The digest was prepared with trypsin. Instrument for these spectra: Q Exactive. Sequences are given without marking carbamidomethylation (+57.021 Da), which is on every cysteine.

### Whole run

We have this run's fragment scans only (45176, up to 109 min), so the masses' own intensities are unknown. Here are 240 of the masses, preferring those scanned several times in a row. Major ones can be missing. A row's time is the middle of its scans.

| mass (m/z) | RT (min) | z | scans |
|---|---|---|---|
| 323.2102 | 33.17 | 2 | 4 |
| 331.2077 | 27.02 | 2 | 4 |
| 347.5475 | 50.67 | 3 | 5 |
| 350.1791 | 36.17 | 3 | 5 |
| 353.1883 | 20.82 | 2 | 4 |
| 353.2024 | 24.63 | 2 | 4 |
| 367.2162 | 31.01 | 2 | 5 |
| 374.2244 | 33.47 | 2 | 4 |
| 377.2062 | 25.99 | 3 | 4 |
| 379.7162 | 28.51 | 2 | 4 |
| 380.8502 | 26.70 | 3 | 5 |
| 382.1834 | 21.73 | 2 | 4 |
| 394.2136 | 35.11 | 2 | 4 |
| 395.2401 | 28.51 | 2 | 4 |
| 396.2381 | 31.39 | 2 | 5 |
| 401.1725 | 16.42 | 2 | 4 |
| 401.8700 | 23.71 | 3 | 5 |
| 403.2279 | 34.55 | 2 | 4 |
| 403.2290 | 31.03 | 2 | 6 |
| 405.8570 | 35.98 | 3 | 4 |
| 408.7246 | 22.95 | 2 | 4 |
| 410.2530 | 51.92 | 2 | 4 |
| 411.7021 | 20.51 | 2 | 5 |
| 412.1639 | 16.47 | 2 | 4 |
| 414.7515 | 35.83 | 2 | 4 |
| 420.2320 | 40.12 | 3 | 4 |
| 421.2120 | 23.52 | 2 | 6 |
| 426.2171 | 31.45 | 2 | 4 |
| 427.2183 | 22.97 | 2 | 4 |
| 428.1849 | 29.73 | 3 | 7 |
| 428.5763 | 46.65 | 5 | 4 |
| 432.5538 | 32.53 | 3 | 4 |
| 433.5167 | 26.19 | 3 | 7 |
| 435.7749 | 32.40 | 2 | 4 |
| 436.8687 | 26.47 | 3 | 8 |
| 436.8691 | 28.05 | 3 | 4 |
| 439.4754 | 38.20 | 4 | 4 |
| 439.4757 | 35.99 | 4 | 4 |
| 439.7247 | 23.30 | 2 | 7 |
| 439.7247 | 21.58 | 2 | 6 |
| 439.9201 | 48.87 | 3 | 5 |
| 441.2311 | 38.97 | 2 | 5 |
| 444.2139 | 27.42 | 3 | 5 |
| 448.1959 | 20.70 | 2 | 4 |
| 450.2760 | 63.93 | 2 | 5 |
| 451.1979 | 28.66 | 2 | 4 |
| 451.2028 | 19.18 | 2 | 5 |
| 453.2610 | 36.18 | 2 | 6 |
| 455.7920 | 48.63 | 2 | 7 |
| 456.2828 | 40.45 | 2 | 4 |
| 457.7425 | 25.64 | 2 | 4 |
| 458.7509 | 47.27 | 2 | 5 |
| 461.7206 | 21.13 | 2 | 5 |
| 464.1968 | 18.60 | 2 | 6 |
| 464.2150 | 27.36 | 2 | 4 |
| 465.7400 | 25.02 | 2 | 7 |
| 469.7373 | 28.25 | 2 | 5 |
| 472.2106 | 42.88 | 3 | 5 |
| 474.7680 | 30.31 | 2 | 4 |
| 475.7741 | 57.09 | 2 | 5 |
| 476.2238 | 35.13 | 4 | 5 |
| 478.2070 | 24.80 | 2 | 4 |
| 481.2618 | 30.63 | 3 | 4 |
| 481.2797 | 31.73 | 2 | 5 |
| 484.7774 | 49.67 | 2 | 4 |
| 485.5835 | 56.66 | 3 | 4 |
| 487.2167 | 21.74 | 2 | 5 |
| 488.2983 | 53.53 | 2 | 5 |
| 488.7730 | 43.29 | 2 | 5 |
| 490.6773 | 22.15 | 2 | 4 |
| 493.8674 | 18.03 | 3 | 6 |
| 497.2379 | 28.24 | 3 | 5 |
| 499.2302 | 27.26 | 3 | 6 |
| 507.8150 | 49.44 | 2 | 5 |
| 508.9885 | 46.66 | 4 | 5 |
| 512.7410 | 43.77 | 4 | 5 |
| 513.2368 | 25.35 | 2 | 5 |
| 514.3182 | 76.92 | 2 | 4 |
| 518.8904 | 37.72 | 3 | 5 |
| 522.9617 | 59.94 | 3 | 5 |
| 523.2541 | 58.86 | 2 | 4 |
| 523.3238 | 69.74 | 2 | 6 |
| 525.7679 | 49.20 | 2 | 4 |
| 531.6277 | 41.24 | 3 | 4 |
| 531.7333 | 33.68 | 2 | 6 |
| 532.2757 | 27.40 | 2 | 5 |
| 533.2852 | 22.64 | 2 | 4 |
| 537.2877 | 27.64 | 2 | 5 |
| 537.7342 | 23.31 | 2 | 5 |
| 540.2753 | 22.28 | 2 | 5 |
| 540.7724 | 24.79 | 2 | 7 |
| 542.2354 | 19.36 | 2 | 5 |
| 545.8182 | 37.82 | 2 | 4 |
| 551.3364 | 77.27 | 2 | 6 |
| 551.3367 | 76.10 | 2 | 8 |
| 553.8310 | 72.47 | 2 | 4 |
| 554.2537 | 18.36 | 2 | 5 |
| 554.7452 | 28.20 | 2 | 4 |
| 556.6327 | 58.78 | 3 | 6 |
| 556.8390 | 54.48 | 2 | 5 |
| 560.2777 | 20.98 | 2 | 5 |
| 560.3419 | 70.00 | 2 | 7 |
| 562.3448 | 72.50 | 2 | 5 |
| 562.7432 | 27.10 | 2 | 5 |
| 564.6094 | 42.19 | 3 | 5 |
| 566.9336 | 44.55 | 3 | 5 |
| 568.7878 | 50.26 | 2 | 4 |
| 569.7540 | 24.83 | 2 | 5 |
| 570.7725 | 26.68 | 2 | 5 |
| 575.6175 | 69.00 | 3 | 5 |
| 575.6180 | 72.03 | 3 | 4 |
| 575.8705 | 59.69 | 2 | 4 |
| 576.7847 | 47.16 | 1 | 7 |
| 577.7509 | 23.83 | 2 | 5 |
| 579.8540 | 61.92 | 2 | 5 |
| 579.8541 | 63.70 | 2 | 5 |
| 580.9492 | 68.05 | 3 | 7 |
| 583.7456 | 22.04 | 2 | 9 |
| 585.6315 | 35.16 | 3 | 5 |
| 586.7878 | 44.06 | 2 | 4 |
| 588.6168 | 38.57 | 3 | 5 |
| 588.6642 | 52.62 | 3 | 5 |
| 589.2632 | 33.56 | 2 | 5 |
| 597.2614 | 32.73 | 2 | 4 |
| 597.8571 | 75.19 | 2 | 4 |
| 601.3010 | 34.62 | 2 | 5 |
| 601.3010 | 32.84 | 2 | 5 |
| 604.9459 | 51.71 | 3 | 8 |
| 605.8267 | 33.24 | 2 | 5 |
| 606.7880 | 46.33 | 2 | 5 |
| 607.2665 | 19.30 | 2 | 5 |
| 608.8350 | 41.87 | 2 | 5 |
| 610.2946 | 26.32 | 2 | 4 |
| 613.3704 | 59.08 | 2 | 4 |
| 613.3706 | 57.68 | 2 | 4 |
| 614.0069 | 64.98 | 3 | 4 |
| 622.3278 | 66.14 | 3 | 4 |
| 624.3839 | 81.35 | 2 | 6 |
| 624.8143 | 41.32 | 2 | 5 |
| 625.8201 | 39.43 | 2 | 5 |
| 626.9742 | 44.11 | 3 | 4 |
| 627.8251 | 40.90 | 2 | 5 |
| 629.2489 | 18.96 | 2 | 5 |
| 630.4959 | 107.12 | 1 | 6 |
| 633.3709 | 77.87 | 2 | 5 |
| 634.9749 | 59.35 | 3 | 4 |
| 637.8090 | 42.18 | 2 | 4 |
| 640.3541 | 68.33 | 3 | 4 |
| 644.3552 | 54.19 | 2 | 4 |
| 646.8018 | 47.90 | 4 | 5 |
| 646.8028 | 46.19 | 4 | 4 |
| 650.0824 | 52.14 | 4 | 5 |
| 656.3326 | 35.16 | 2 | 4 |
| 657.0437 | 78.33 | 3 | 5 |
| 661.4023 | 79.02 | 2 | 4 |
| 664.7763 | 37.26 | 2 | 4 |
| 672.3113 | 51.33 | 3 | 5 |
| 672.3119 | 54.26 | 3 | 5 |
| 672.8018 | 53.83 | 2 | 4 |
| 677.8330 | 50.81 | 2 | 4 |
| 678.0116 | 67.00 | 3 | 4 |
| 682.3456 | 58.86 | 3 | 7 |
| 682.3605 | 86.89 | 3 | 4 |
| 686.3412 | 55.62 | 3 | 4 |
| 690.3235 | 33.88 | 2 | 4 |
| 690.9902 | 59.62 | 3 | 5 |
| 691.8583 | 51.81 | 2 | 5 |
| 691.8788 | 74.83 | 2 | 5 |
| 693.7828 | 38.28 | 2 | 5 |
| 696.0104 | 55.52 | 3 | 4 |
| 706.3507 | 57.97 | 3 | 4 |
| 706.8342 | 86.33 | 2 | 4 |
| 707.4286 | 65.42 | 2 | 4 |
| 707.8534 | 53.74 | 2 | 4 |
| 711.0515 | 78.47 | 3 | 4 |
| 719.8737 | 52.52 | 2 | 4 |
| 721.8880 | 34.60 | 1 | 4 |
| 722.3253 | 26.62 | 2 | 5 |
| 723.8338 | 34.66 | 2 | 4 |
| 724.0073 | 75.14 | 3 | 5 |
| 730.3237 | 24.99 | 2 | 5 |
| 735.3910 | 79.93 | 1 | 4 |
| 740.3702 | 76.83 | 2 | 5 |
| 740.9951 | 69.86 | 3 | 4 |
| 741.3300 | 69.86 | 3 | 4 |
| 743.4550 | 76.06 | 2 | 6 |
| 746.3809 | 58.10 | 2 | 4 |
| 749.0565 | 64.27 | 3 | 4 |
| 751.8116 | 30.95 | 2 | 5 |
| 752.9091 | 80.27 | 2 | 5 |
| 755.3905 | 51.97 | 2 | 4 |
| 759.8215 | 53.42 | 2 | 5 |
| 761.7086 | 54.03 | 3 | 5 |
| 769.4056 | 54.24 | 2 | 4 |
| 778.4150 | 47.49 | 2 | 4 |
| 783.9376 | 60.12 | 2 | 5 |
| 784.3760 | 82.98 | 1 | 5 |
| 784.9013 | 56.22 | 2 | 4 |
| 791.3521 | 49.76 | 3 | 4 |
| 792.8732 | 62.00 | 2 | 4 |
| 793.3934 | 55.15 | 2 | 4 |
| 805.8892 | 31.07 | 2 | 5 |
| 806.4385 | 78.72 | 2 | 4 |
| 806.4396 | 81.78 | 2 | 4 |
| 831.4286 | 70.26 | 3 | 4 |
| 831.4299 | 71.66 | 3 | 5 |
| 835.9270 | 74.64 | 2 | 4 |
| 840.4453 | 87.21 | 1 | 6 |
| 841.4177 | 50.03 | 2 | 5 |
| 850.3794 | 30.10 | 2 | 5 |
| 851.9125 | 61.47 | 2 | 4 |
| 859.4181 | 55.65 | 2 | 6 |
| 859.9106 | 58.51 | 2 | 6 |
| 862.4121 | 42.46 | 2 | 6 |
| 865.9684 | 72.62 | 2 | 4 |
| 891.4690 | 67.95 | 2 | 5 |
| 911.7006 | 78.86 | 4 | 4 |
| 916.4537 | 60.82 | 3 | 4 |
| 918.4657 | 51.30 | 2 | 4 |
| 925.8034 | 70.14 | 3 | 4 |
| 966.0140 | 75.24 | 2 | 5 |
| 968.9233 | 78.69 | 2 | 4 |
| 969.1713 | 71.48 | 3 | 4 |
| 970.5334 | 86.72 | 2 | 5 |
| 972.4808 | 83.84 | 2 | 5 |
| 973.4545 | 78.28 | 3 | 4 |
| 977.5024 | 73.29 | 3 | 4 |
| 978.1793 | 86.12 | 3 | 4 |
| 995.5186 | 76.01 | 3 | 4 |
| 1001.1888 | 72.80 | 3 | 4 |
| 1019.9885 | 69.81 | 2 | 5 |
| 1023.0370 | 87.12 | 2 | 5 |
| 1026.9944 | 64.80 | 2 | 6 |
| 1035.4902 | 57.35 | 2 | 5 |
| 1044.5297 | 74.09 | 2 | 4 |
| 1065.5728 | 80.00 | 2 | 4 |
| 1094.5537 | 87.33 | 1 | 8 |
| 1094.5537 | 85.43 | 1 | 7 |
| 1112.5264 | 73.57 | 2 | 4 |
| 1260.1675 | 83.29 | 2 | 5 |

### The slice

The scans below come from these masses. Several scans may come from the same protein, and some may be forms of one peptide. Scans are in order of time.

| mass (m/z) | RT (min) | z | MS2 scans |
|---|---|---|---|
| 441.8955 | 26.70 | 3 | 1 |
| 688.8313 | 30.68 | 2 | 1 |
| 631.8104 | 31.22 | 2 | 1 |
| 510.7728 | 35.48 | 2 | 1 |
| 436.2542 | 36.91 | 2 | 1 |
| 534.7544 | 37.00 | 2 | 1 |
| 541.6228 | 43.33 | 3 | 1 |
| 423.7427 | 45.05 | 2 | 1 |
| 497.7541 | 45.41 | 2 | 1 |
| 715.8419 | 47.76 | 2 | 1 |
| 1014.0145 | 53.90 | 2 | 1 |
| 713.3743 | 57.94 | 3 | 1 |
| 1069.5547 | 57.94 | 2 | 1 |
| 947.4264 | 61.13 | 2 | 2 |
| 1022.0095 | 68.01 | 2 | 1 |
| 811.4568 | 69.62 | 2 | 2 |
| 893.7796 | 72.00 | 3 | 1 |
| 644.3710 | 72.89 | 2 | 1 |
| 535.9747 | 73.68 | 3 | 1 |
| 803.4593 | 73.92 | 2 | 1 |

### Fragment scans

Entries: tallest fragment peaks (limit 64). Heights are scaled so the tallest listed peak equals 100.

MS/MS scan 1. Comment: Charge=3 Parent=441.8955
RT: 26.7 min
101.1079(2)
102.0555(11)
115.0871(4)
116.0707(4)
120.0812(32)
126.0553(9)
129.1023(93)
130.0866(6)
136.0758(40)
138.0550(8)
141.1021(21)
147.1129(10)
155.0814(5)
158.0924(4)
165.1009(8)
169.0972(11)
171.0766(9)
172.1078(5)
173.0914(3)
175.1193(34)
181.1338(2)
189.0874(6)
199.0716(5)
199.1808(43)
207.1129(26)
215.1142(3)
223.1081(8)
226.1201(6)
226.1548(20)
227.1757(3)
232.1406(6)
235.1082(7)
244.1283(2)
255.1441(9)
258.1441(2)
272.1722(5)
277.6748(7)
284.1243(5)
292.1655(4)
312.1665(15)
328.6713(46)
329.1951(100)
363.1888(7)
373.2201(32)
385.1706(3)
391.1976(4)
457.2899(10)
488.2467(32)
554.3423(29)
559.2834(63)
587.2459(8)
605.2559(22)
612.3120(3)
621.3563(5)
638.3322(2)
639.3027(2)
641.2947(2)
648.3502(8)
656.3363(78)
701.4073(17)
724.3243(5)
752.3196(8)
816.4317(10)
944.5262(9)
Fragment matches:
y1+ 175.12
y2+ 232.14
y3+ 329.20
y3++ 165.10
y4+ 457.29
y5+ 554.34
y5++ 277.67
y6+ 701.41
y7+ 816.43
y8+ 944.53
y1-NH3+ 158.09
y2-NH3+ 215.11
y3-NH3+ 312.17
b2-H2O+ 199.07
b5-H2O+ 605.26
b6-H2O+ 752.32
a1+ 102.06
a2+ 189.09
KDF internal 391.20
Imm-K 101.11
Imm-F 120.08
Imm-Y 136.08
Rank 1: ESYKDFPKPGR
Chance of being right: 99%
Close rivals: none in contention
From: DUF2147 domain-containing protein (TPE_1816, S5ZVH4, Treponema pedis)
Likely also present: LIPADTPR (2+), giving b2+ 227.18, y2+ 272.17, y3+ 373.22, y4+ 488.25, y5+ 559.28, y6+ 656.34

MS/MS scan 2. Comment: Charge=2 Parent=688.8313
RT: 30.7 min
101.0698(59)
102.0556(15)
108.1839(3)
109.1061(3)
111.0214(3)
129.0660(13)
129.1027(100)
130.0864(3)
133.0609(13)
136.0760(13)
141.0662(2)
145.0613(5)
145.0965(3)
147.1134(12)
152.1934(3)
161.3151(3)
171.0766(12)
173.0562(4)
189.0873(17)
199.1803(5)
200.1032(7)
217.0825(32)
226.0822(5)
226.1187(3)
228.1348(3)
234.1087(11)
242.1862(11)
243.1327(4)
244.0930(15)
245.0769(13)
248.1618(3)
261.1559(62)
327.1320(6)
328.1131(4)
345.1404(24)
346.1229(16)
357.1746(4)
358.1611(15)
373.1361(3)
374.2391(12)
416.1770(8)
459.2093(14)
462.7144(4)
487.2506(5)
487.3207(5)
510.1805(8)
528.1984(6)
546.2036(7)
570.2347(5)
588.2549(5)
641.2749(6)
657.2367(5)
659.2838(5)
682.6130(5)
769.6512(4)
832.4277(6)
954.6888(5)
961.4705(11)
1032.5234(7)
Fragment matches:
y1+ 133.06
y2+ 261.16
y3+ 374.24
y4+ 487.32
y7+ 832.43
y8+ 961.47
y9+ 1032.52
b2+ 217.08
b3+ 345.14
b4+ 416.18
b3-H2O+ 327.13
b3-NH3+ 328.11
b5-NH3+ 528.20
a2+ 189.09
ETD internal 346.12
DEL internal 358.16
TDEL internal 459.21
Imm-Q 101.07
Imm-E 102.06
Rank 1: TDQAETDELIKN
Chance of being right: 99%
Close rivals: none in contention
From: DUF2147 domain-containing protein (TPE_1816, S5ZVH4, Treponema pedis)

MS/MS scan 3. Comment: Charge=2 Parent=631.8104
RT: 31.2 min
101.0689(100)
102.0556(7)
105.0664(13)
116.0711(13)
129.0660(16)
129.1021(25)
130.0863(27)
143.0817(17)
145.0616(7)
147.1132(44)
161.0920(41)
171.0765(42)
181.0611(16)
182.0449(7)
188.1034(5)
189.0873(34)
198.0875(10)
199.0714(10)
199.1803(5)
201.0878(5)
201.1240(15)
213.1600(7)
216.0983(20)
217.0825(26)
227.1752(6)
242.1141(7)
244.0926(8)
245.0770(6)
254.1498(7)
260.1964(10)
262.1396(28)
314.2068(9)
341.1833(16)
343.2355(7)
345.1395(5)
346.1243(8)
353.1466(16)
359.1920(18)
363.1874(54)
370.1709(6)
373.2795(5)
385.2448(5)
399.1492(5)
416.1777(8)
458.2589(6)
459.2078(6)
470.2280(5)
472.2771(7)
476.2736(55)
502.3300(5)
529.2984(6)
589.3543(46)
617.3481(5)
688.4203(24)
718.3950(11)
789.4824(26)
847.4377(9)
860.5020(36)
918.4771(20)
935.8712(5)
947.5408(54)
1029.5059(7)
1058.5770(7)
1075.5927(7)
Against scan 2, this peptide measures about 114.04 Da lighter. Shared peaks include that scan's b2+, b3+ and b4+. Moved by the same mass: scan 2's y2+ to 147.11 (y1+ here), y3+ to 260.20 (y2+ here), y4+ to 373.28 (y3+ here), y7+ to 718.40 (y6+ here), y8+ to 847.44 (y7+ here).
Fragment matches:
y1+ 147.11
y2+ 260.20
y3+ 373.28
y5+ 617.35
y6+ 718.40
y7+ 847.44
y8+ 918.48
b2+ 217.08
b3+ 345.14
b4+ 416.18
y1-H2O+ 129.10
y1-NH3+ 130.09
y9-NH3+ 1029.51
b2-H2O+ 199.07
b4-NH3+ 399.15
a2+ 189.09
ETD internal 346.12
TDEL internal 459.21
Imm-E 102.06
Rank 1: TDQAETDELIK
Chance of being right: 99%
Close rivals: none in contention
From: DUF2147 domain-containing protein (TPE_1816, S5ZVH4, Treponema pedis)
Likely also present: TSQSATVILTDK (2+), giving y2+ 262.14, y3+ 363.19, y4+ 476.27, y5+ 589.35, y6+ 688.42, y8+ 860.50, y9+ 947.54, y10+ 1075.59

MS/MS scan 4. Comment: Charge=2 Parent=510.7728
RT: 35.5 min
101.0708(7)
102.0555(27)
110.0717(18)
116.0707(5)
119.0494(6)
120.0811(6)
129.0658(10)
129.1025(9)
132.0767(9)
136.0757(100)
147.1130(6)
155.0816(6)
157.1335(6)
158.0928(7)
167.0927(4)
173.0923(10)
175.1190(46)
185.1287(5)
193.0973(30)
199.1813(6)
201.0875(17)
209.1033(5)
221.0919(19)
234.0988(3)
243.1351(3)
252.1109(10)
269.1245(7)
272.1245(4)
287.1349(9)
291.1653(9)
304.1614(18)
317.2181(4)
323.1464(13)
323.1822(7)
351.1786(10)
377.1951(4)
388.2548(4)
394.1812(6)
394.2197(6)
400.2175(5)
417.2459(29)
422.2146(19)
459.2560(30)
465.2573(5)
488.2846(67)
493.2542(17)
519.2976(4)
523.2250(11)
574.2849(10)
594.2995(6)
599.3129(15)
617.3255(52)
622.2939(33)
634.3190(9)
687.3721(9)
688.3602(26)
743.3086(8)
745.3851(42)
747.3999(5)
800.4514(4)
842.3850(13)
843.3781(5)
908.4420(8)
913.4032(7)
Fragment matches:
y1+ 147.11
y3+ 291.17
y5+ 459.26
y6+ 574.28
y7+ 687.37
y8+ 800.45
b2+ 221.09
y1-H2O+ 129.10
a2+ 193.10
Imm-Y 136.08
Rank 1: GYIIDPASGK
Chance of being right: 99%
Close rivals: none in contention
From: DUF2147 domain-containing protein (TPE_1816, S5ZVH4, Treponema pedis)
Likely also present: VGGHAAEYGAEALER (3+), giving y1+ 175.12, y2+ 304.16, b4+ 351.18, y3+ 417.25, b5+ 422.21, y4+ 488.28, b6+ 493.25, y5+ 617.33, b7+ 622.29, y6+ 688.36, y7+ 745.39, b9+ 842.39, y8+ 908.44

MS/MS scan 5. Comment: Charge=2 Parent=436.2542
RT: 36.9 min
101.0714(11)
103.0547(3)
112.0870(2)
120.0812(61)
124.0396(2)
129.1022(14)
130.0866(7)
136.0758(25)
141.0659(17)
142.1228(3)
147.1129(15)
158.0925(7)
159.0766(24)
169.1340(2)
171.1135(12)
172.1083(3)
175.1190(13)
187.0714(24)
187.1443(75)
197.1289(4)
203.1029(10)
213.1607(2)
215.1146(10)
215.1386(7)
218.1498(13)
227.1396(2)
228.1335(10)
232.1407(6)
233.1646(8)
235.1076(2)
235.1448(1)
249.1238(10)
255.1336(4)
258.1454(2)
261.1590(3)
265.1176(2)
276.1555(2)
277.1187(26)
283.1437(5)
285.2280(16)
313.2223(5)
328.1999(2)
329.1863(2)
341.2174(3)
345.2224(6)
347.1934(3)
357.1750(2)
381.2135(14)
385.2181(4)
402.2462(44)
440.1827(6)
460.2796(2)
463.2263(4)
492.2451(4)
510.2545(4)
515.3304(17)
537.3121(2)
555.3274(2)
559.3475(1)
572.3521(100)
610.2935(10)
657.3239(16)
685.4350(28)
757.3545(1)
Fragment matches:
y1+ 175.12
y2+ 232.14
y3+ 345.22
y4+ 402.25
y5+ 515.33
y6+ 572.35
y7+ 685.44
b2+ 187.07
b4+ 357.18
y1-NH3+ 158.09
y2-NH3+ 215.11
y3-NH3+ 328.20
y4-NH3+ 385.22
y6-NH3+ 555.33
a2+ 159.08
GLG internal 228.13
IGLG internal 341.22
Imm-R-NH3 112.09
Rank 1: GEIGLGIGR
Chance of being right: 99%
Close rivals: none in contention
From: DUF2147 domain-containing protein (TPE_1816, S5ZVH4, Treponema pedis)

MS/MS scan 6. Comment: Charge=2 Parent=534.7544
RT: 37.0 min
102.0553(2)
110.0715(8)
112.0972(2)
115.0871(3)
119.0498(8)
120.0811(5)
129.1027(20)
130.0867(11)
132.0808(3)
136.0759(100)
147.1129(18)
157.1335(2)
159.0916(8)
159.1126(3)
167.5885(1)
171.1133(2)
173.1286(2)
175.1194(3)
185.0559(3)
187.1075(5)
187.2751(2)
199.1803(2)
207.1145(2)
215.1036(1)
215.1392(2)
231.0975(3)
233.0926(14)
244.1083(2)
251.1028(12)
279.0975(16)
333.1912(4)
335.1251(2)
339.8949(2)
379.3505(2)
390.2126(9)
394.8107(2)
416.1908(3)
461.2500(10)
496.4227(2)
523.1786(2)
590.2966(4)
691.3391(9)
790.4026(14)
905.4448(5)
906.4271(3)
Fragment matches:
y1+ 147.11
y2+ 333.19
y3+ 390.21
y4+ 461.25
y5+ 590.30
y6+ 691.34
y7+ 790.40
b2+ 279.10
y1-H2O+ 129.10
y1-NH3+ 130.09
a2+ 251.10
DV-CO internal 187.11
DV internal 215.10
TE internal 231.10
GW internal 244.11
Imm-E 102.06
Imm-Y 136.08
Imm-W 159.09
Rank 1: YDVTEAGWK
Chance of being right: 99%
Close rivals: none in contention
From: Exopolysaccharide biosynthesis protein (TPE_1113, S6A8C9, Treponema pedis)

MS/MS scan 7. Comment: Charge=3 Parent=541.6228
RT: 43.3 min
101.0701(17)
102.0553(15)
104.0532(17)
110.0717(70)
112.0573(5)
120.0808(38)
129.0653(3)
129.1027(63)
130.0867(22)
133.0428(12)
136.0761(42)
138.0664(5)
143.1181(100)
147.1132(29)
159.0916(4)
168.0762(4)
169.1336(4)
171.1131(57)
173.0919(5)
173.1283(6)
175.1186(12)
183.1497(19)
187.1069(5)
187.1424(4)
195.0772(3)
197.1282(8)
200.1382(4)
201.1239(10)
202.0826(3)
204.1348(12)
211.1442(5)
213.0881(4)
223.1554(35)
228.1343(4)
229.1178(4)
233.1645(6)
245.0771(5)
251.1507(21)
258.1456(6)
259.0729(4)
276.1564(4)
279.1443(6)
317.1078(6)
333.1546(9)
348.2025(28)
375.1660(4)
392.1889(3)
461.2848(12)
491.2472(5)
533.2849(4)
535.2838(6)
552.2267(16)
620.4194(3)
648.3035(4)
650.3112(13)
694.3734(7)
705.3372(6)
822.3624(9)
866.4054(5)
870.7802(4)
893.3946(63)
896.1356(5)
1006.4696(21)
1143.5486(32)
Fragment matches:
y1+ 147.11
y3+ 392.19
y4+ 552.23
y7+ 822.36
y8+ 893.39
y9+ 1006.47
y10+ 1143.55
b2+ 171.11
y1-H2O+ 129.10
y1-NH3+ 130.09
y3-NH3+ 375.17
a2+ 143.12
AG-CO internal 101.07
AG internal 129.07
VP-CO internal 169.13
PI-CO internal 183.15
VP internal 197.13
PI internal 211.14
IH-CO internal 223.16
IH internal 251.15
PIH internal 348.20
PIHI internal 461.28
Imm-M 104.05
Imm-H 110.07
Imm-C(cam) 133.04
Rank 1: AVVPIHIAGNVCNMK
Chance of being right: 99%
Close rivals: none in contention
From: Exopolysaccharide biosynthesis protein (TPE_1113, S6A8C9, Treponema pedis)

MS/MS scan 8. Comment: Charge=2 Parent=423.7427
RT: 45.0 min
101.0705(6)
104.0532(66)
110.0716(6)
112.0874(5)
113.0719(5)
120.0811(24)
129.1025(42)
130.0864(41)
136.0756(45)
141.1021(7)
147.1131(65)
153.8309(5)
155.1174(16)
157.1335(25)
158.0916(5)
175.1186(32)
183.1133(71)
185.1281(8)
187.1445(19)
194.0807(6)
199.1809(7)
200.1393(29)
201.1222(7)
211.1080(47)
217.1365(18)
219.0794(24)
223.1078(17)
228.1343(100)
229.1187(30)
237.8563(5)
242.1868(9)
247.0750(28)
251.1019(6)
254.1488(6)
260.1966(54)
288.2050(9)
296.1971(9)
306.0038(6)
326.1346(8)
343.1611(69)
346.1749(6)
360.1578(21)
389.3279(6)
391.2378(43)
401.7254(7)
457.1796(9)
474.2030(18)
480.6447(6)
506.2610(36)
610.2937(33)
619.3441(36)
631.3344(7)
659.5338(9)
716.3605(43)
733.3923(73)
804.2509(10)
Fragment matches:
y1+ 147.11
y2+ 260.20
y3+ 391.24
y4+ 506.26
y5+ 619.34
y6+ 733.39
b2+ 228.13
y1-H2O+ 129.10
y1-NH3+ 130.09
y2-H2O+ 242.19
y6-NH3+ 716.36
b2-NH3+ 211.11
a2+ 200.14
LD-CO internal 201.12
DM-CO internal 219.08
LD internal 229.12
DM internal 247.08
NLD internal 343.16
LDM internal 360.16
NLDM internal 474.20
Imm-M 104.05
Rank 1: LNLDMLK
Chance of being right: 99%
Close rivals: none in contention
From: Exopolysaccharide biosynthesis protein (TPE_1113, S6A8C9, Treponema pedis)

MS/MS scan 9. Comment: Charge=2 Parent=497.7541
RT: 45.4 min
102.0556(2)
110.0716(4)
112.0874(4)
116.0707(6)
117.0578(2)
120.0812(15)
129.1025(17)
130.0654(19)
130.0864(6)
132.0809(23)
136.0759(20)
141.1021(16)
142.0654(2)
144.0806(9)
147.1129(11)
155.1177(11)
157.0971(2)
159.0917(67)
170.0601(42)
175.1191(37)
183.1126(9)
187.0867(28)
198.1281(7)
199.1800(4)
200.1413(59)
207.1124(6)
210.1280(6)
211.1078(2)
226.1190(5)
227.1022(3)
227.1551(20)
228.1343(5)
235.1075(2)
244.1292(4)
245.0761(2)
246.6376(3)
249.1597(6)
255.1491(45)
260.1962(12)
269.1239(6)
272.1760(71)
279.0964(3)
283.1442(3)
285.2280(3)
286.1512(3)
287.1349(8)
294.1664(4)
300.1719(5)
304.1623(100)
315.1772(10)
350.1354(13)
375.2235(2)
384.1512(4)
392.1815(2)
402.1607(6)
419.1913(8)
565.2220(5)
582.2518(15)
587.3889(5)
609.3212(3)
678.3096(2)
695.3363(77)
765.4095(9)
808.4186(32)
Fragment matches:
y1+ 175.12
y2+ 304.16
y3+ 419.19
y4+ 582.25
y5+ 695.34
y6+ 808.42
b2+ 300.17
y2-H2O+ 286.15
y2-NH3+ 287.13
y3-NH3+ 402.16
y4-NH3+ 565.22
y5-NH3+ 678.31
a2+ 272.18
DE internal 245.08
YD internal 279.10
LYD internal 392.18
Imm-E 102.06
Imm-R-NH3 112.09
Imm-Y 136.08
Imm-W 159.09
Rank 1: WILYDER
Chance of being right: 99%
Close rivals: none in contention
From: Type 11 methyltransferase (TPE_0526, S5ZKB6, Treponema pedis)

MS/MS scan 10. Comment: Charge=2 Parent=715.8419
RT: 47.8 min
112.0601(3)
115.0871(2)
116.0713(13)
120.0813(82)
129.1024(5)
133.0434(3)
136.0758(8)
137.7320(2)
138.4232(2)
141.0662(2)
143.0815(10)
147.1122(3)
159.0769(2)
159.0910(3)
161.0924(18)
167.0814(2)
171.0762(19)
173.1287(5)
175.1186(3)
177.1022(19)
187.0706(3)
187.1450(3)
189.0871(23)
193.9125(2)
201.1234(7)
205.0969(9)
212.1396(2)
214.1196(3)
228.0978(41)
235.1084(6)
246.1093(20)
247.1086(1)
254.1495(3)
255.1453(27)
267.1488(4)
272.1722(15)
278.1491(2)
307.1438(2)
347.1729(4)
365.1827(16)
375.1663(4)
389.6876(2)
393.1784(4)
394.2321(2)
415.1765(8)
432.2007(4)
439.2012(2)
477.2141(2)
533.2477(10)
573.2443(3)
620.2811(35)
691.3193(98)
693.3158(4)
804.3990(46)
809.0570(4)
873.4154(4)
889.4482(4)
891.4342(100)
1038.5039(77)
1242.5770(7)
Fragment matches:
y1+ 175.12
y2+ 272.17
y3+ 432.20
y4+ 533.25
y5+ 620.28
y6+ 691.32
y7+ 804.40
y8+ 891.43
y9+ 1038.50
y11+ 1242.58
b2+ 189.09
b3+ 246.11
b4+ 393.18
y2-NH3+ 255.15
y3-NH3+ 415.18
y8-H2O+ 873.42
b2-H2O+ 171.08
b3-H2O+ 228.10
b4-H2O+ 375.17
a2+ 161.09
a4+ 365.18
TG-H2O internal 141.07
TG internal 159.08
SI-CO internal 173.13
GF-CO internal 177.10
SI internal 201.12
GF internal 205.10
FS internal 235.11
Imm-F 120.08
Imm-C(cam) 133.04
Rank 1: STGFFSIASTCPR
Chance of being right: 99%
Close rivals: none in contention
From: Chaperone protein DnaJ (dnaJ, S5ZPD9, Treponema pedis)

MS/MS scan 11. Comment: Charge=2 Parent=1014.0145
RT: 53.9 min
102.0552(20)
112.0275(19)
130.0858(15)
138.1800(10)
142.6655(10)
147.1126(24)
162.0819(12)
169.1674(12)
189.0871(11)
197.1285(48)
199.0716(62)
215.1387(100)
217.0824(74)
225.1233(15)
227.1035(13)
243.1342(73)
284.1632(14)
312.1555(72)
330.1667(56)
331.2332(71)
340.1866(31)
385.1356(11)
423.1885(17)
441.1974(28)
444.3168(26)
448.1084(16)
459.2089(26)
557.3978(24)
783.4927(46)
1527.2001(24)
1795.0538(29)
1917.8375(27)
Fragment matches:
y1+ 147.11
y3+ 331.23
y4+ 444.32
y5+ 557.40
y7+ 783.49
b2+ 243.13
b3+ 330.17
b4+ 459.21
y1-NH3+ 130.09
b2-H2O+ 225.12
b3-H2O+ 312.16
b4-H2O+ 441.20
a1+ 102.06
a2+ 215.14
SE-CO internal 189.09
SE-H2O internal 199.07
SE internal 217.08
PE internal 227.10
PEL internal 340.19
Rank 1: EISELEGENENPELIALK
Chance of being right: 90%
Close rivals: none in contention
From: Chaperone protein DnaJ (dnaJ, S5ZPD9, Treponema pedis)

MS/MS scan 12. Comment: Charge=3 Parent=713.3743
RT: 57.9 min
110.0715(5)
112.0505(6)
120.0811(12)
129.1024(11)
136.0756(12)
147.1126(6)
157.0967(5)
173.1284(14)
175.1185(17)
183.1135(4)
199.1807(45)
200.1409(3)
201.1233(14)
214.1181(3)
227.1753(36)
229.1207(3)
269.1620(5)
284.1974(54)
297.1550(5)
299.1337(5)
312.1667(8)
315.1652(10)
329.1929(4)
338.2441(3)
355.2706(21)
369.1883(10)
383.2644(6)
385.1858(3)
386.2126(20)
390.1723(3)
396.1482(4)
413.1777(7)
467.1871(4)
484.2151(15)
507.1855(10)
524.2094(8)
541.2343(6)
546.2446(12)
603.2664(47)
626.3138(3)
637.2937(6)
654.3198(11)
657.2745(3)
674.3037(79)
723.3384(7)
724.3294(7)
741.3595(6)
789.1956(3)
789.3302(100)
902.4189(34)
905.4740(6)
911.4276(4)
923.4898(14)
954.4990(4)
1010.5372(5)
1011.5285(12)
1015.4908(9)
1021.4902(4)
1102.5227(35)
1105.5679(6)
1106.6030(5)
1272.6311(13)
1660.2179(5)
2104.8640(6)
Fragment matches:
y1+ 175.12
y3+ 329.19
y4+ 386.21
y5+ 546.24
y6+ 603.27
y7+ 674.30
y8+ 789.33
y9+ 902.42
y10+ 1015.49
y11+ 1102.52
y13+ 1272.63
b2+ 227.18
b3+ 284.20
b4+ 383.26
b10+ 923.49
y3-NH3+ 312.17
y4-NH3+ 369.19
y7-NH3+ 657.27
b10-H2O+ 905.47
a2+ 199.18
a4+ 355.27
GV-CO internal 129.10
GV internal 157.10
IS-CO internal 173.13
IS-H2O internal 183.11
IS internal 201.12
PSN internal 299.13
PSNN internal 413.18
PSNNA internal 484.22
PSNNAG internal 541.23
Rank 1: IIGVPSNNAGISILDAGCGPGR
Chance of being right: 99%
Close rivals: none in contention
From: Type 11 methyltransferase (TPE_0526, S5ZKB6, Treponema pedis)

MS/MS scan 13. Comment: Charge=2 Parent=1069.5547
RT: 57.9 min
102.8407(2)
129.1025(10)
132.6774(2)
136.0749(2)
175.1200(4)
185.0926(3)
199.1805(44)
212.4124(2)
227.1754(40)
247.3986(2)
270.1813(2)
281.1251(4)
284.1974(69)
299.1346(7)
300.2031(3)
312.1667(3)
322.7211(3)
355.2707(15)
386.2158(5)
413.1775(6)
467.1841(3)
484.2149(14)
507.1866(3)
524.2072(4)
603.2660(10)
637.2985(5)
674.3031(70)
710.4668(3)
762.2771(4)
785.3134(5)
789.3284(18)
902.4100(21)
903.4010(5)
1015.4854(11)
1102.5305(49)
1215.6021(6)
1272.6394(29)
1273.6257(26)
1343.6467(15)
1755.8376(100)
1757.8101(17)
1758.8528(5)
The same neutral mass as scan 12, in a different charge state and at about the same time. Shared peaks include that scan's y4+, y6+, y7+, y8+, y9+, y10+, y11+ and y13+.
Fragment matches:
y1+ 175.12
y4+ 386.22
y6+ 603.27
y7+ 674.30
y8+ 789.33
y9+ 902.41
y10+ 1015.49
y11+ 1102.53
y12+ 1215.60
y13+ 1272.64
y18+ 1755.84
b2+ 227.18
b3+ 284.20
y3-NH3+ 312.17
a2+ 199.18
PS internal 185.09
IGV internal 270.18
PSN-H2O internal 281.13
PSN internal 299.13
PSNN internal 413.18
PSNNA internal 484.21
Rank 1: IIGVPSNNAGISILDAGCGPGR
Chance of being right: 99%
Close rivals: none in contention
From: Type 11 methyltransferase (TPE_0526, S5ZKB6, Treponema pedis)

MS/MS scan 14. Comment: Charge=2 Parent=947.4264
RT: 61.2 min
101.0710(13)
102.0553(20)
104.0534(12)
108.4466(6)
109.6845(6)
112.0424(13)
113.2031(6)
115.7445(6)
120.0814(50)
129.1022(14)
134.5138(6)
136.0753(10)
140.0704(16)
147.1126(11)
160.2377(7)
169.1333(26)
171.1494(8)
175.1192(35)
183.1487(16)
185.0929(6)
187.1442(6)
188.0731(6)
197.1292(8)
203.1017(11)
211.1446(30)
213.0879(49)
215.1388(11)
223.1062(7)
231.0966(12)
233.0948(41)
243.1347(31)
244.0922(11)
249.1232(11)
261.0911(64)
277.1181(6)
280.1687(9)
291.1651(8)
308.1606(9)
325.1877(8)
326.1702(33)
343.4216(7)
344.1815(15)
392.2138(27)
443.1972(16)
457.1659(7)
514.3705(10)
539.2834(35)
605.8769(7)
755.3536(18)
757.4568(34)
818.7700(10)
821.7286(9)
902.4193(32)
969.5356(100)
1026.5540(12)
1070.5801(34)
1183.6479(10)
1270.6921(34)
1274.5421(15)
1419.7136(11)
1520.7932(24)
Fragment matches:
y1+ 147.11
y3+ 291.17
y4+ 392.21
y5+ 539.28
y7+ 755.35
y8+ 902.42
y11+ 1274.54
b2+ 231.10
b3+ 344.18
y1-H2O+ 129.10
y8-NH3++ 443.20
b2-H2O+ 213.09
b3-H2O+ 326.17
a1+ 102.06
a2+ 203.10
Imm-F 120.08
Rank 1: ETLEFENEFSEFTGSK
Chance of being right: 99%
Close rivals: none in contention
From: Exopolysaccharide biosynthesis protein (TPE_1113, S6A8C9, Treponema pedis)
Likely also present: MEISYSLTPDNEIILR (2+), giving y1+ 175.12, b2+ 261.09, y4+ 514.37, y6+ 757.46, y8+ 969.54, y9+ 1070.58, y11+ 1270.69, y13+ 1520.79

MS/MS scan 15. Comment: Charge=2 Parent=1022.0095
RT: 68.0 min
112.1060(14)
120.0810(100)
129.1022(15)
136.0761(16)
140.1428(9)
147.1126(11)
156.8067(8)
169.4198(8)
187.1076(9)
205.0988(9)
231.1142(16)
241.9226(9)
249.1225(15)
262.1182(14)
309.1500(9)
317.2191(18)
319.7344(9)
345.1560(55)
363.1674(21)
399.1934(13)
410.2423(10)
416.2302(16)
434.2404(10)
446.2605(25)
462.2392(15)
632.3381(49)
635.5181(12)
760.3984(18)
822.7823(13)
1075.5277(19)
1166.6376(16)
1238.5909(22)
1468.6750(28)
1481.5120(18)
Fragment matches:
y1+ 147.11
y3+ 317.22
y4+ 446.26
y5+ 632.34
y7+ 760.40
y10+ 1075.53
y11+ 1238.59
y13+ 1468.68
b3+ 262.12
b4+ 363.17
b5+ 462.24
y1-H2O+ 129.10
b4-H2O+ 345.16
a5+ 434.24
SV internal 187.11
GF internal 205.10
FT-H2O internal 231.11
FT internal 249.12
Imm-F 120.08
Imm-Y 136.08
Rank 1: GGFTVLTEYSVEGAWEGLK
Chance of being right: 99%
Close rivals: none in contention
From: Type 11 methyltransferase (TPE_0526, S5ZKB6, Treponema pedis)

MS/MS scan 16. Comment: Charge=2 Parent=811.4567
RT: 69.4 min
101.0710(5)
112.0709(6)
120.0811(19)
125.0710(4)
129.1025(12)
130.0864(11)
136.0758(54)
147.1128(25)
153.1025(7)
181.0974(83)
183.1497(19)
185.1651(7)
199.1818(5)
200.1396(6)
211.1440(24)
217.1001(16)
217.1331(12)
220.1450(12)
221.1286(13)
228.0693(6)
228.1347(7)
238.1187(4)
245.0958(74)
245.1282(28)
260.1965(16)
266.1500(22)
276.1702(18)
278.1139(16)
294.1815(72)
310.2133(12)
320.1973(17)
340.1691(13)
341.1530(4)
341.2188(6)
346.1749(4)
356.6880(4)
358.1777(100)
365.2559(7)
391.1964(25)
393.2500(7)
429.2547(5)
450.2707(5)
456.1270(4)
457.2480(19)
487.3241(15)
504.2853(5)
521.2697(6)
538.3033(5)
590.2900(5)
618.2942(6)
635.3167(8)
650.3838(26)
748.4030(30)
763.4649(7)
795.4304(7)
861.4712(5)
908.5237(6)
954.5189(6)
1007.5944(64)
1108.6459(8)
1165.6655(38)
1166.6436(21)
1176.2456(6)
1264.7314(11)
Fragment matches:
y1+ 147.11
y2+ 260.20
y4+ 487.32
y5+ 650.38
y6+ 763.46
y8+ 1007.59
y9+ 1108.65
y10+ 1165.67
y11+ 1264.73
b2+ 245.10
b3+ 358.18
b4+ 457.25
y1-H2O+ 129.10
y1-NH3+ 130.09
b2-CH4SO+ 181.10
b3-CH4SO+ 294.18
b3-H2O+ 340.17
b4-CH4SO+ 393.25
b5-CH4SO+ 450.27
b9-CH4SO+ 908.52
b9-H2O+ 954.52
a2+ 217.10
a4+ 429.25
PL-CO internal 183.15
NL-CO internal 200.14
PL internal 211.14
PF-CO internal 217.13
NL internal 228.13
PF internal 245.13
YN internal 278.11
PLV internal 310.21
NLI internal 341.22
TPF internal 346.17
IYN internal 391.20
IYNL internal 504.29
PFIYN internal 635.32
PFIYNL internal 748.40
Imm-F 120.08
Imm-Y 136.08
Rank 1: M(ox)PLVGTPFIYNLIK
Chance of being right: 99%
Close rivals: none in contention
From: DUF2147 domain-containing protein (TPE_1816, S5ZVH4, Treponema pedis)

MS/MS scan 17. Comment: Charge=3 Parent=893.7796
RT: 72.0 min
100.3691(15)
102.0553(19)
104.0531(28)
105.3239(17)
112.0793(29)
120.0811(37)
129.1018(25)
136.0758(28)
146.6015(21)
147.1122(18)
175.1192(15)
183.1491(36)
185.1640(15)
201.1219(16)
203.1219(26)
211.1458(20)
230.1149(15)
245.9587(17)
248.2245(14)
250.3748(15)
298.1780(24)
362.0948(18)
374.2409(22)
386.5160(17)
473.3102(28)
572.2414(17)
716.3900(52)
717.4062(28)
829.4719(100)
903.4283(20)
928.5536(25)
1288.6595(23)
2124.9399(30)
Fragment matches:
y1+ 147.11
y3+ 374.24
y4+ 473.31
y7+ 716.39
y8+ 829.47
y9+ 928.55
y1-H2O+ 129.10
PIS internal 298.18
Imm-E 102.06
Imm-M 104.05
Imm-Y 136.08
Rank 1: NGEDLYCAVPISMTQAVLGGEVNIK isolated at M+1
Chance of being right: 90%
Close rivals: none in contention
From: Chaperone protein DnaJ (dnaJ, S5ZPD9, Treponema pedis)

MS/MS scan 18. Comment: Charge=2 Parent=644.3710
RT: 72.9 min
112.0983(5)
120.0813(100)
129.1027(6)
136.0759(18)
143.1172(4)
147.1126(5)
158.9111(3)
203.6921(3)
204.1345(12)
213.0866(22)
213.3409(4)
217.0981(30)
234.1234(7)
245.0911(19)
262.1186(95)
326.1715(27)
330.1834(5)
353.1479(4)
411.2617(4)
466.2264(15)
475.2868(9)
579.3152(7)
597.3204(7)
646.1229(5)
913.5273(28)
Fragment matches:
y1+ 147.11
y2+ 204.13
y5+ 475.29
y9+ 913.53
b2+ 262.12
y1-H2O+ 129.10
b2-NH3+ 245.09
a2+ 234.12
PD internal 213.09
LPD internal 326.17
PDILSA internal 597.32
Imm-F 120.08
Rank 1: FNLPDILSAIGK
Chance of being right: 90%
Close rivals: none in contention
From: Exopolysaccharide biosynthesis protein (TPE_1113, S6A8C9, Treponema pedis)

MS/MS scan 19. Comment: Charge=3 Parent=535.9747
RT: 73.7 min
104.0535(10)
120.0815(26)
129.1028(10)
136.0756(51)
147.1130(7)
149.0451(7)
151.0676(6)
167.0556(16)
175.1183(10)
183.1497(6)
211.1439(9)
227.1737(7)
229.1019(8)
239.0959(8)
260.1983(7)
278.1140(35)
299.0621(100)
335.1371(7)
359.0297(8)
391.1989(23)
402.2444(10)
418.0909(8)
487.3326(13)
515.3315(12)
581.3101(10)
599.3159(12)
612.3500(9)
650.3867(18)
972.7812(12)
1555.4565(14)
Compared with scan 16, the neutral mass is about 16.00 Da lighter. Recurring here: that scan's y1+, y2+, y4+ and y5+. Moved by the same mass: that scan's b2+ to 229.10.
Fragment matches:
y1+ 147.11
y2+ 260.20
y4+ 487.33
y5+ 650.39
b2+ 229.10
b6+ 599.32
y1-H2O+ 129.10
b6-H2O+ 581.31
IYN internal 391.20
Imm-M 104.05
Imm-F 120.08
Imm-Y 136.08
Rank 1: MPLVGTPFIYNLIK
Chance of being right: 90%
Close rivals: none in contention
From: DUF2147 domain-containing protein (TPE_1816, S5ZVH4, Treponema pedis)

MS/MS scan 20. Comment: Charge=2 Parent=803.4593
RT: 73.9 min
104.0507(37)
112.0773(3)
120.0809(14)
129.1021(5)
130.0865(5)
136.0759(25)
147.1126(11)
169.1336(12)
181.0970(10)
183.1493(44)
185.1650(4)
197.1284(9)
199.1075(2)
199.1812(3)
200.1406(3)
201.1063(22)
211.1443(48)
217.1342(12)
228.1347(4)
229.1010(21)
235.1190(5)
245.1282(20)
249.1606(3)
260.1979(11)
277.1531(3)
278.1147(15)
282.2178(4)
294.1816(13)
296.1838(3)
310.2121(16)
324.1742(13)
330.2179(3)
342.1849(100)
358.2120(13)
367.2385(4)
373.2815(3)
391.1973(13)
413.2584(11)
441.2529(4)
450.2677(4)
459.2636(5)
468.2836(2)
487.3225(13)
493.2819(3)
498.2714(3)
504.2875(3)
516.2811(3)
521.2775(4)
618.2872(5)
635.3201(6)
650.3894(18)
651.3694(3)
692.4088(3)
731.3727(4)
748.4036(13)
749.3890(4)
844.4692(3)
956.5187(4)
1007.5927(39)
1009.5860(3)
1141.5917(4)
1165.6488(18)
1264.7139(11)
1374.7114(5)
Same neutral mass as scan 19, at another charge and at about the same time. The peaks in common include that scan's b2+, y1+, y2+, y4+ and y5+.
Fragment matches:
y1+ 147.11
y2+ 260.20
y3+ 373.28
y4+ 487.32
y5+ 650.39
y8+ 1007.59
y10+ 1165.65
y11+ 1264.71
b2+ 229.10
b3+ 342.18
b4+ 441.25
b5+ 498.27
b9+ 956.52
y1-H2O+ 129.10
y1-NH3+ 130.09
b3-H2O+ 324.17
a2+ 201.11
a4+ 413.26
TP-H2O internal 181.10
PL-CO internal 183.15
TP internal 199.11
NL-CO internal 200.14
PL internal 211.14
PF-CO internal 217.13
NL internal 228.13
PF internal 245.13
IY-CO internal 249.16
IY internal 277.15
YN internal 278.11
PLV internal 310.21
PFI internal 358.21
IYN internal 391.20
TPFI internal 459.26
PLVGT internal 468.28
PFIY internal 521.28
PFIYN internal 635.32
PFIYNL internal 748.40
Imm-M 104.05
Imm-F 120.08
Imm-Y 136.08
Rank 1: MPLVGTPFIYNLIK
Chance of being right: 99%
Close rivals: none in contention
From: DUF2147 domain-containing protein (TPE_1816, S5ZVH4, Treponema pedis)

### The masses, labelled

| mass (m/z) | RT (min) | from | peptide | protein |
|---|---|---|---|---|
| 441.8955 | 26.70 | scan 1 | ESYKDFPKPGR | DUF2147 domain-containing protein (S5ZVH4) |
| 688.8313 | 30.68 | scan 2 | TDQAETDELIKN | DUF2147 domain-containing protein (S5ZVH4) |
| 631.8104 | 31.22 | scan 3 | TDQAETDELIK | DUF2147 domain-containing protein (S5ZVH4) |
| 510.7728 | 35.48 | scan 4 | GYIIDPASGK | DUF2147 domain-containing protein (S5ZVH4) |
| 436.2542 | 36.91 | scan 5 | GEIGLGIGR | DUF2147 domain-containing protein (S5ZVH4) |
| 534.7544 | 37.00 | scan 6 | YDVTEAGWK | Exopolysaccharide biosynthesis protein (S6A8C9) |
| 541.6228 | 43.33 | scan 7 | AVVPIHIAGNVCNMK | Exopolysaccharide biosynthesis protein (S6A8C9) |
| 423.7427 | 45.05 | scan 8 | LNLDMLK | Exopolysaccharide biosynthesis protein (S6A8C9) |
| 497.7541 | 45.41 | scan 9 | WILYDER | Type 11 methyltransferase (S5ZKB6) |
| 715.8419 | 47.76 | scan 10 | STGFFSIASTCPR | dnaJ |
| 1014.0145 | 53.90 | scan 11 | EISELEGENENPELIALK | dnaJ |
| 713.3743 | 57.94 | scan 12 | IIGVPSNNAGISILDAGCGPGR | Type 11 methyltransferase (S5ZKB6) |
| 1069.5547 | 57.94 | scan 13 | IIGVPSNNAGISILDAGCGPGR | Type 11 methyltransferase (S5ZKB6) |
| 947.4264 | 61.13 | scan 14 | ETLEFENEFSEFTGSK | Exopolysaccharide biosynthesis protein (S6A8C9) |
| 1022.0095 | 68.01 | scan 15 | GGFTVLTEYSVEGAWEGLK | Type 11 methyltransferase (S5ZKB6) |
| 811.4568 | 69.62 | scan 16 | M(ox)PLVGTPFIYNLIK | DUF2147 domain-containing protein (S5ZVH4) |
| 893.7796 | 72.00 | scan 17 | NGEDLYCAVPISMTQAVLGGEVNIK isolated at M+1 | dnaJ |
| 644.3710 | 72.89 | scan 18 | FNLPDILSAIGK | Exopolysaccharide biosynthesis protein (S6A8C9) |
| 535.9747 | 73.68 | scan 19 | MPLVGTPFIYNLIK | DUF2147 domain-containing protein (S5ZVH4) |
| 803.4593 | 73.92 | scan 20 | MPLVGTPFIYNLIK | DUF2147 domain-containing protein (S5ZVH4) |

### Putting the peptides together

- Scans 1, 2, 3, 4, 5, 16, 19 and 20: 6 peptides of DUF2147 domain-containing protein (TPE_1816, S5ZVH4, Treponema pedis). These scans cover residues 82-92, 96-109, 118-127, 152-160 and 167-178 of its 190 residues.
- Scans 6, 7, 8, 14 and 18: 5 peptides of Exopolysaccharide biosynthesis protein (TPE_1113, S6A8C9, Treponema pedis). These scans cover residues 39-54, 131-145, 236-256 and 304-310 of its 391 residues.
- Scans 9, 12, 13 and 15: 3 peptides of Type 11 methyltransferase (TPE_0526, S5ZKB6, Treponema pedis). These scans cover residues 40-61, 172-190 and 193-199 of its 253 residues.
- Scans 10, 11 and 17: 3 peptides of Chaperone protein DnaJ (dnaJ, S5ZPD9, Treponema pedis). These scans cover residues 189-201, 275-299 and 359-376 of its 379 residues.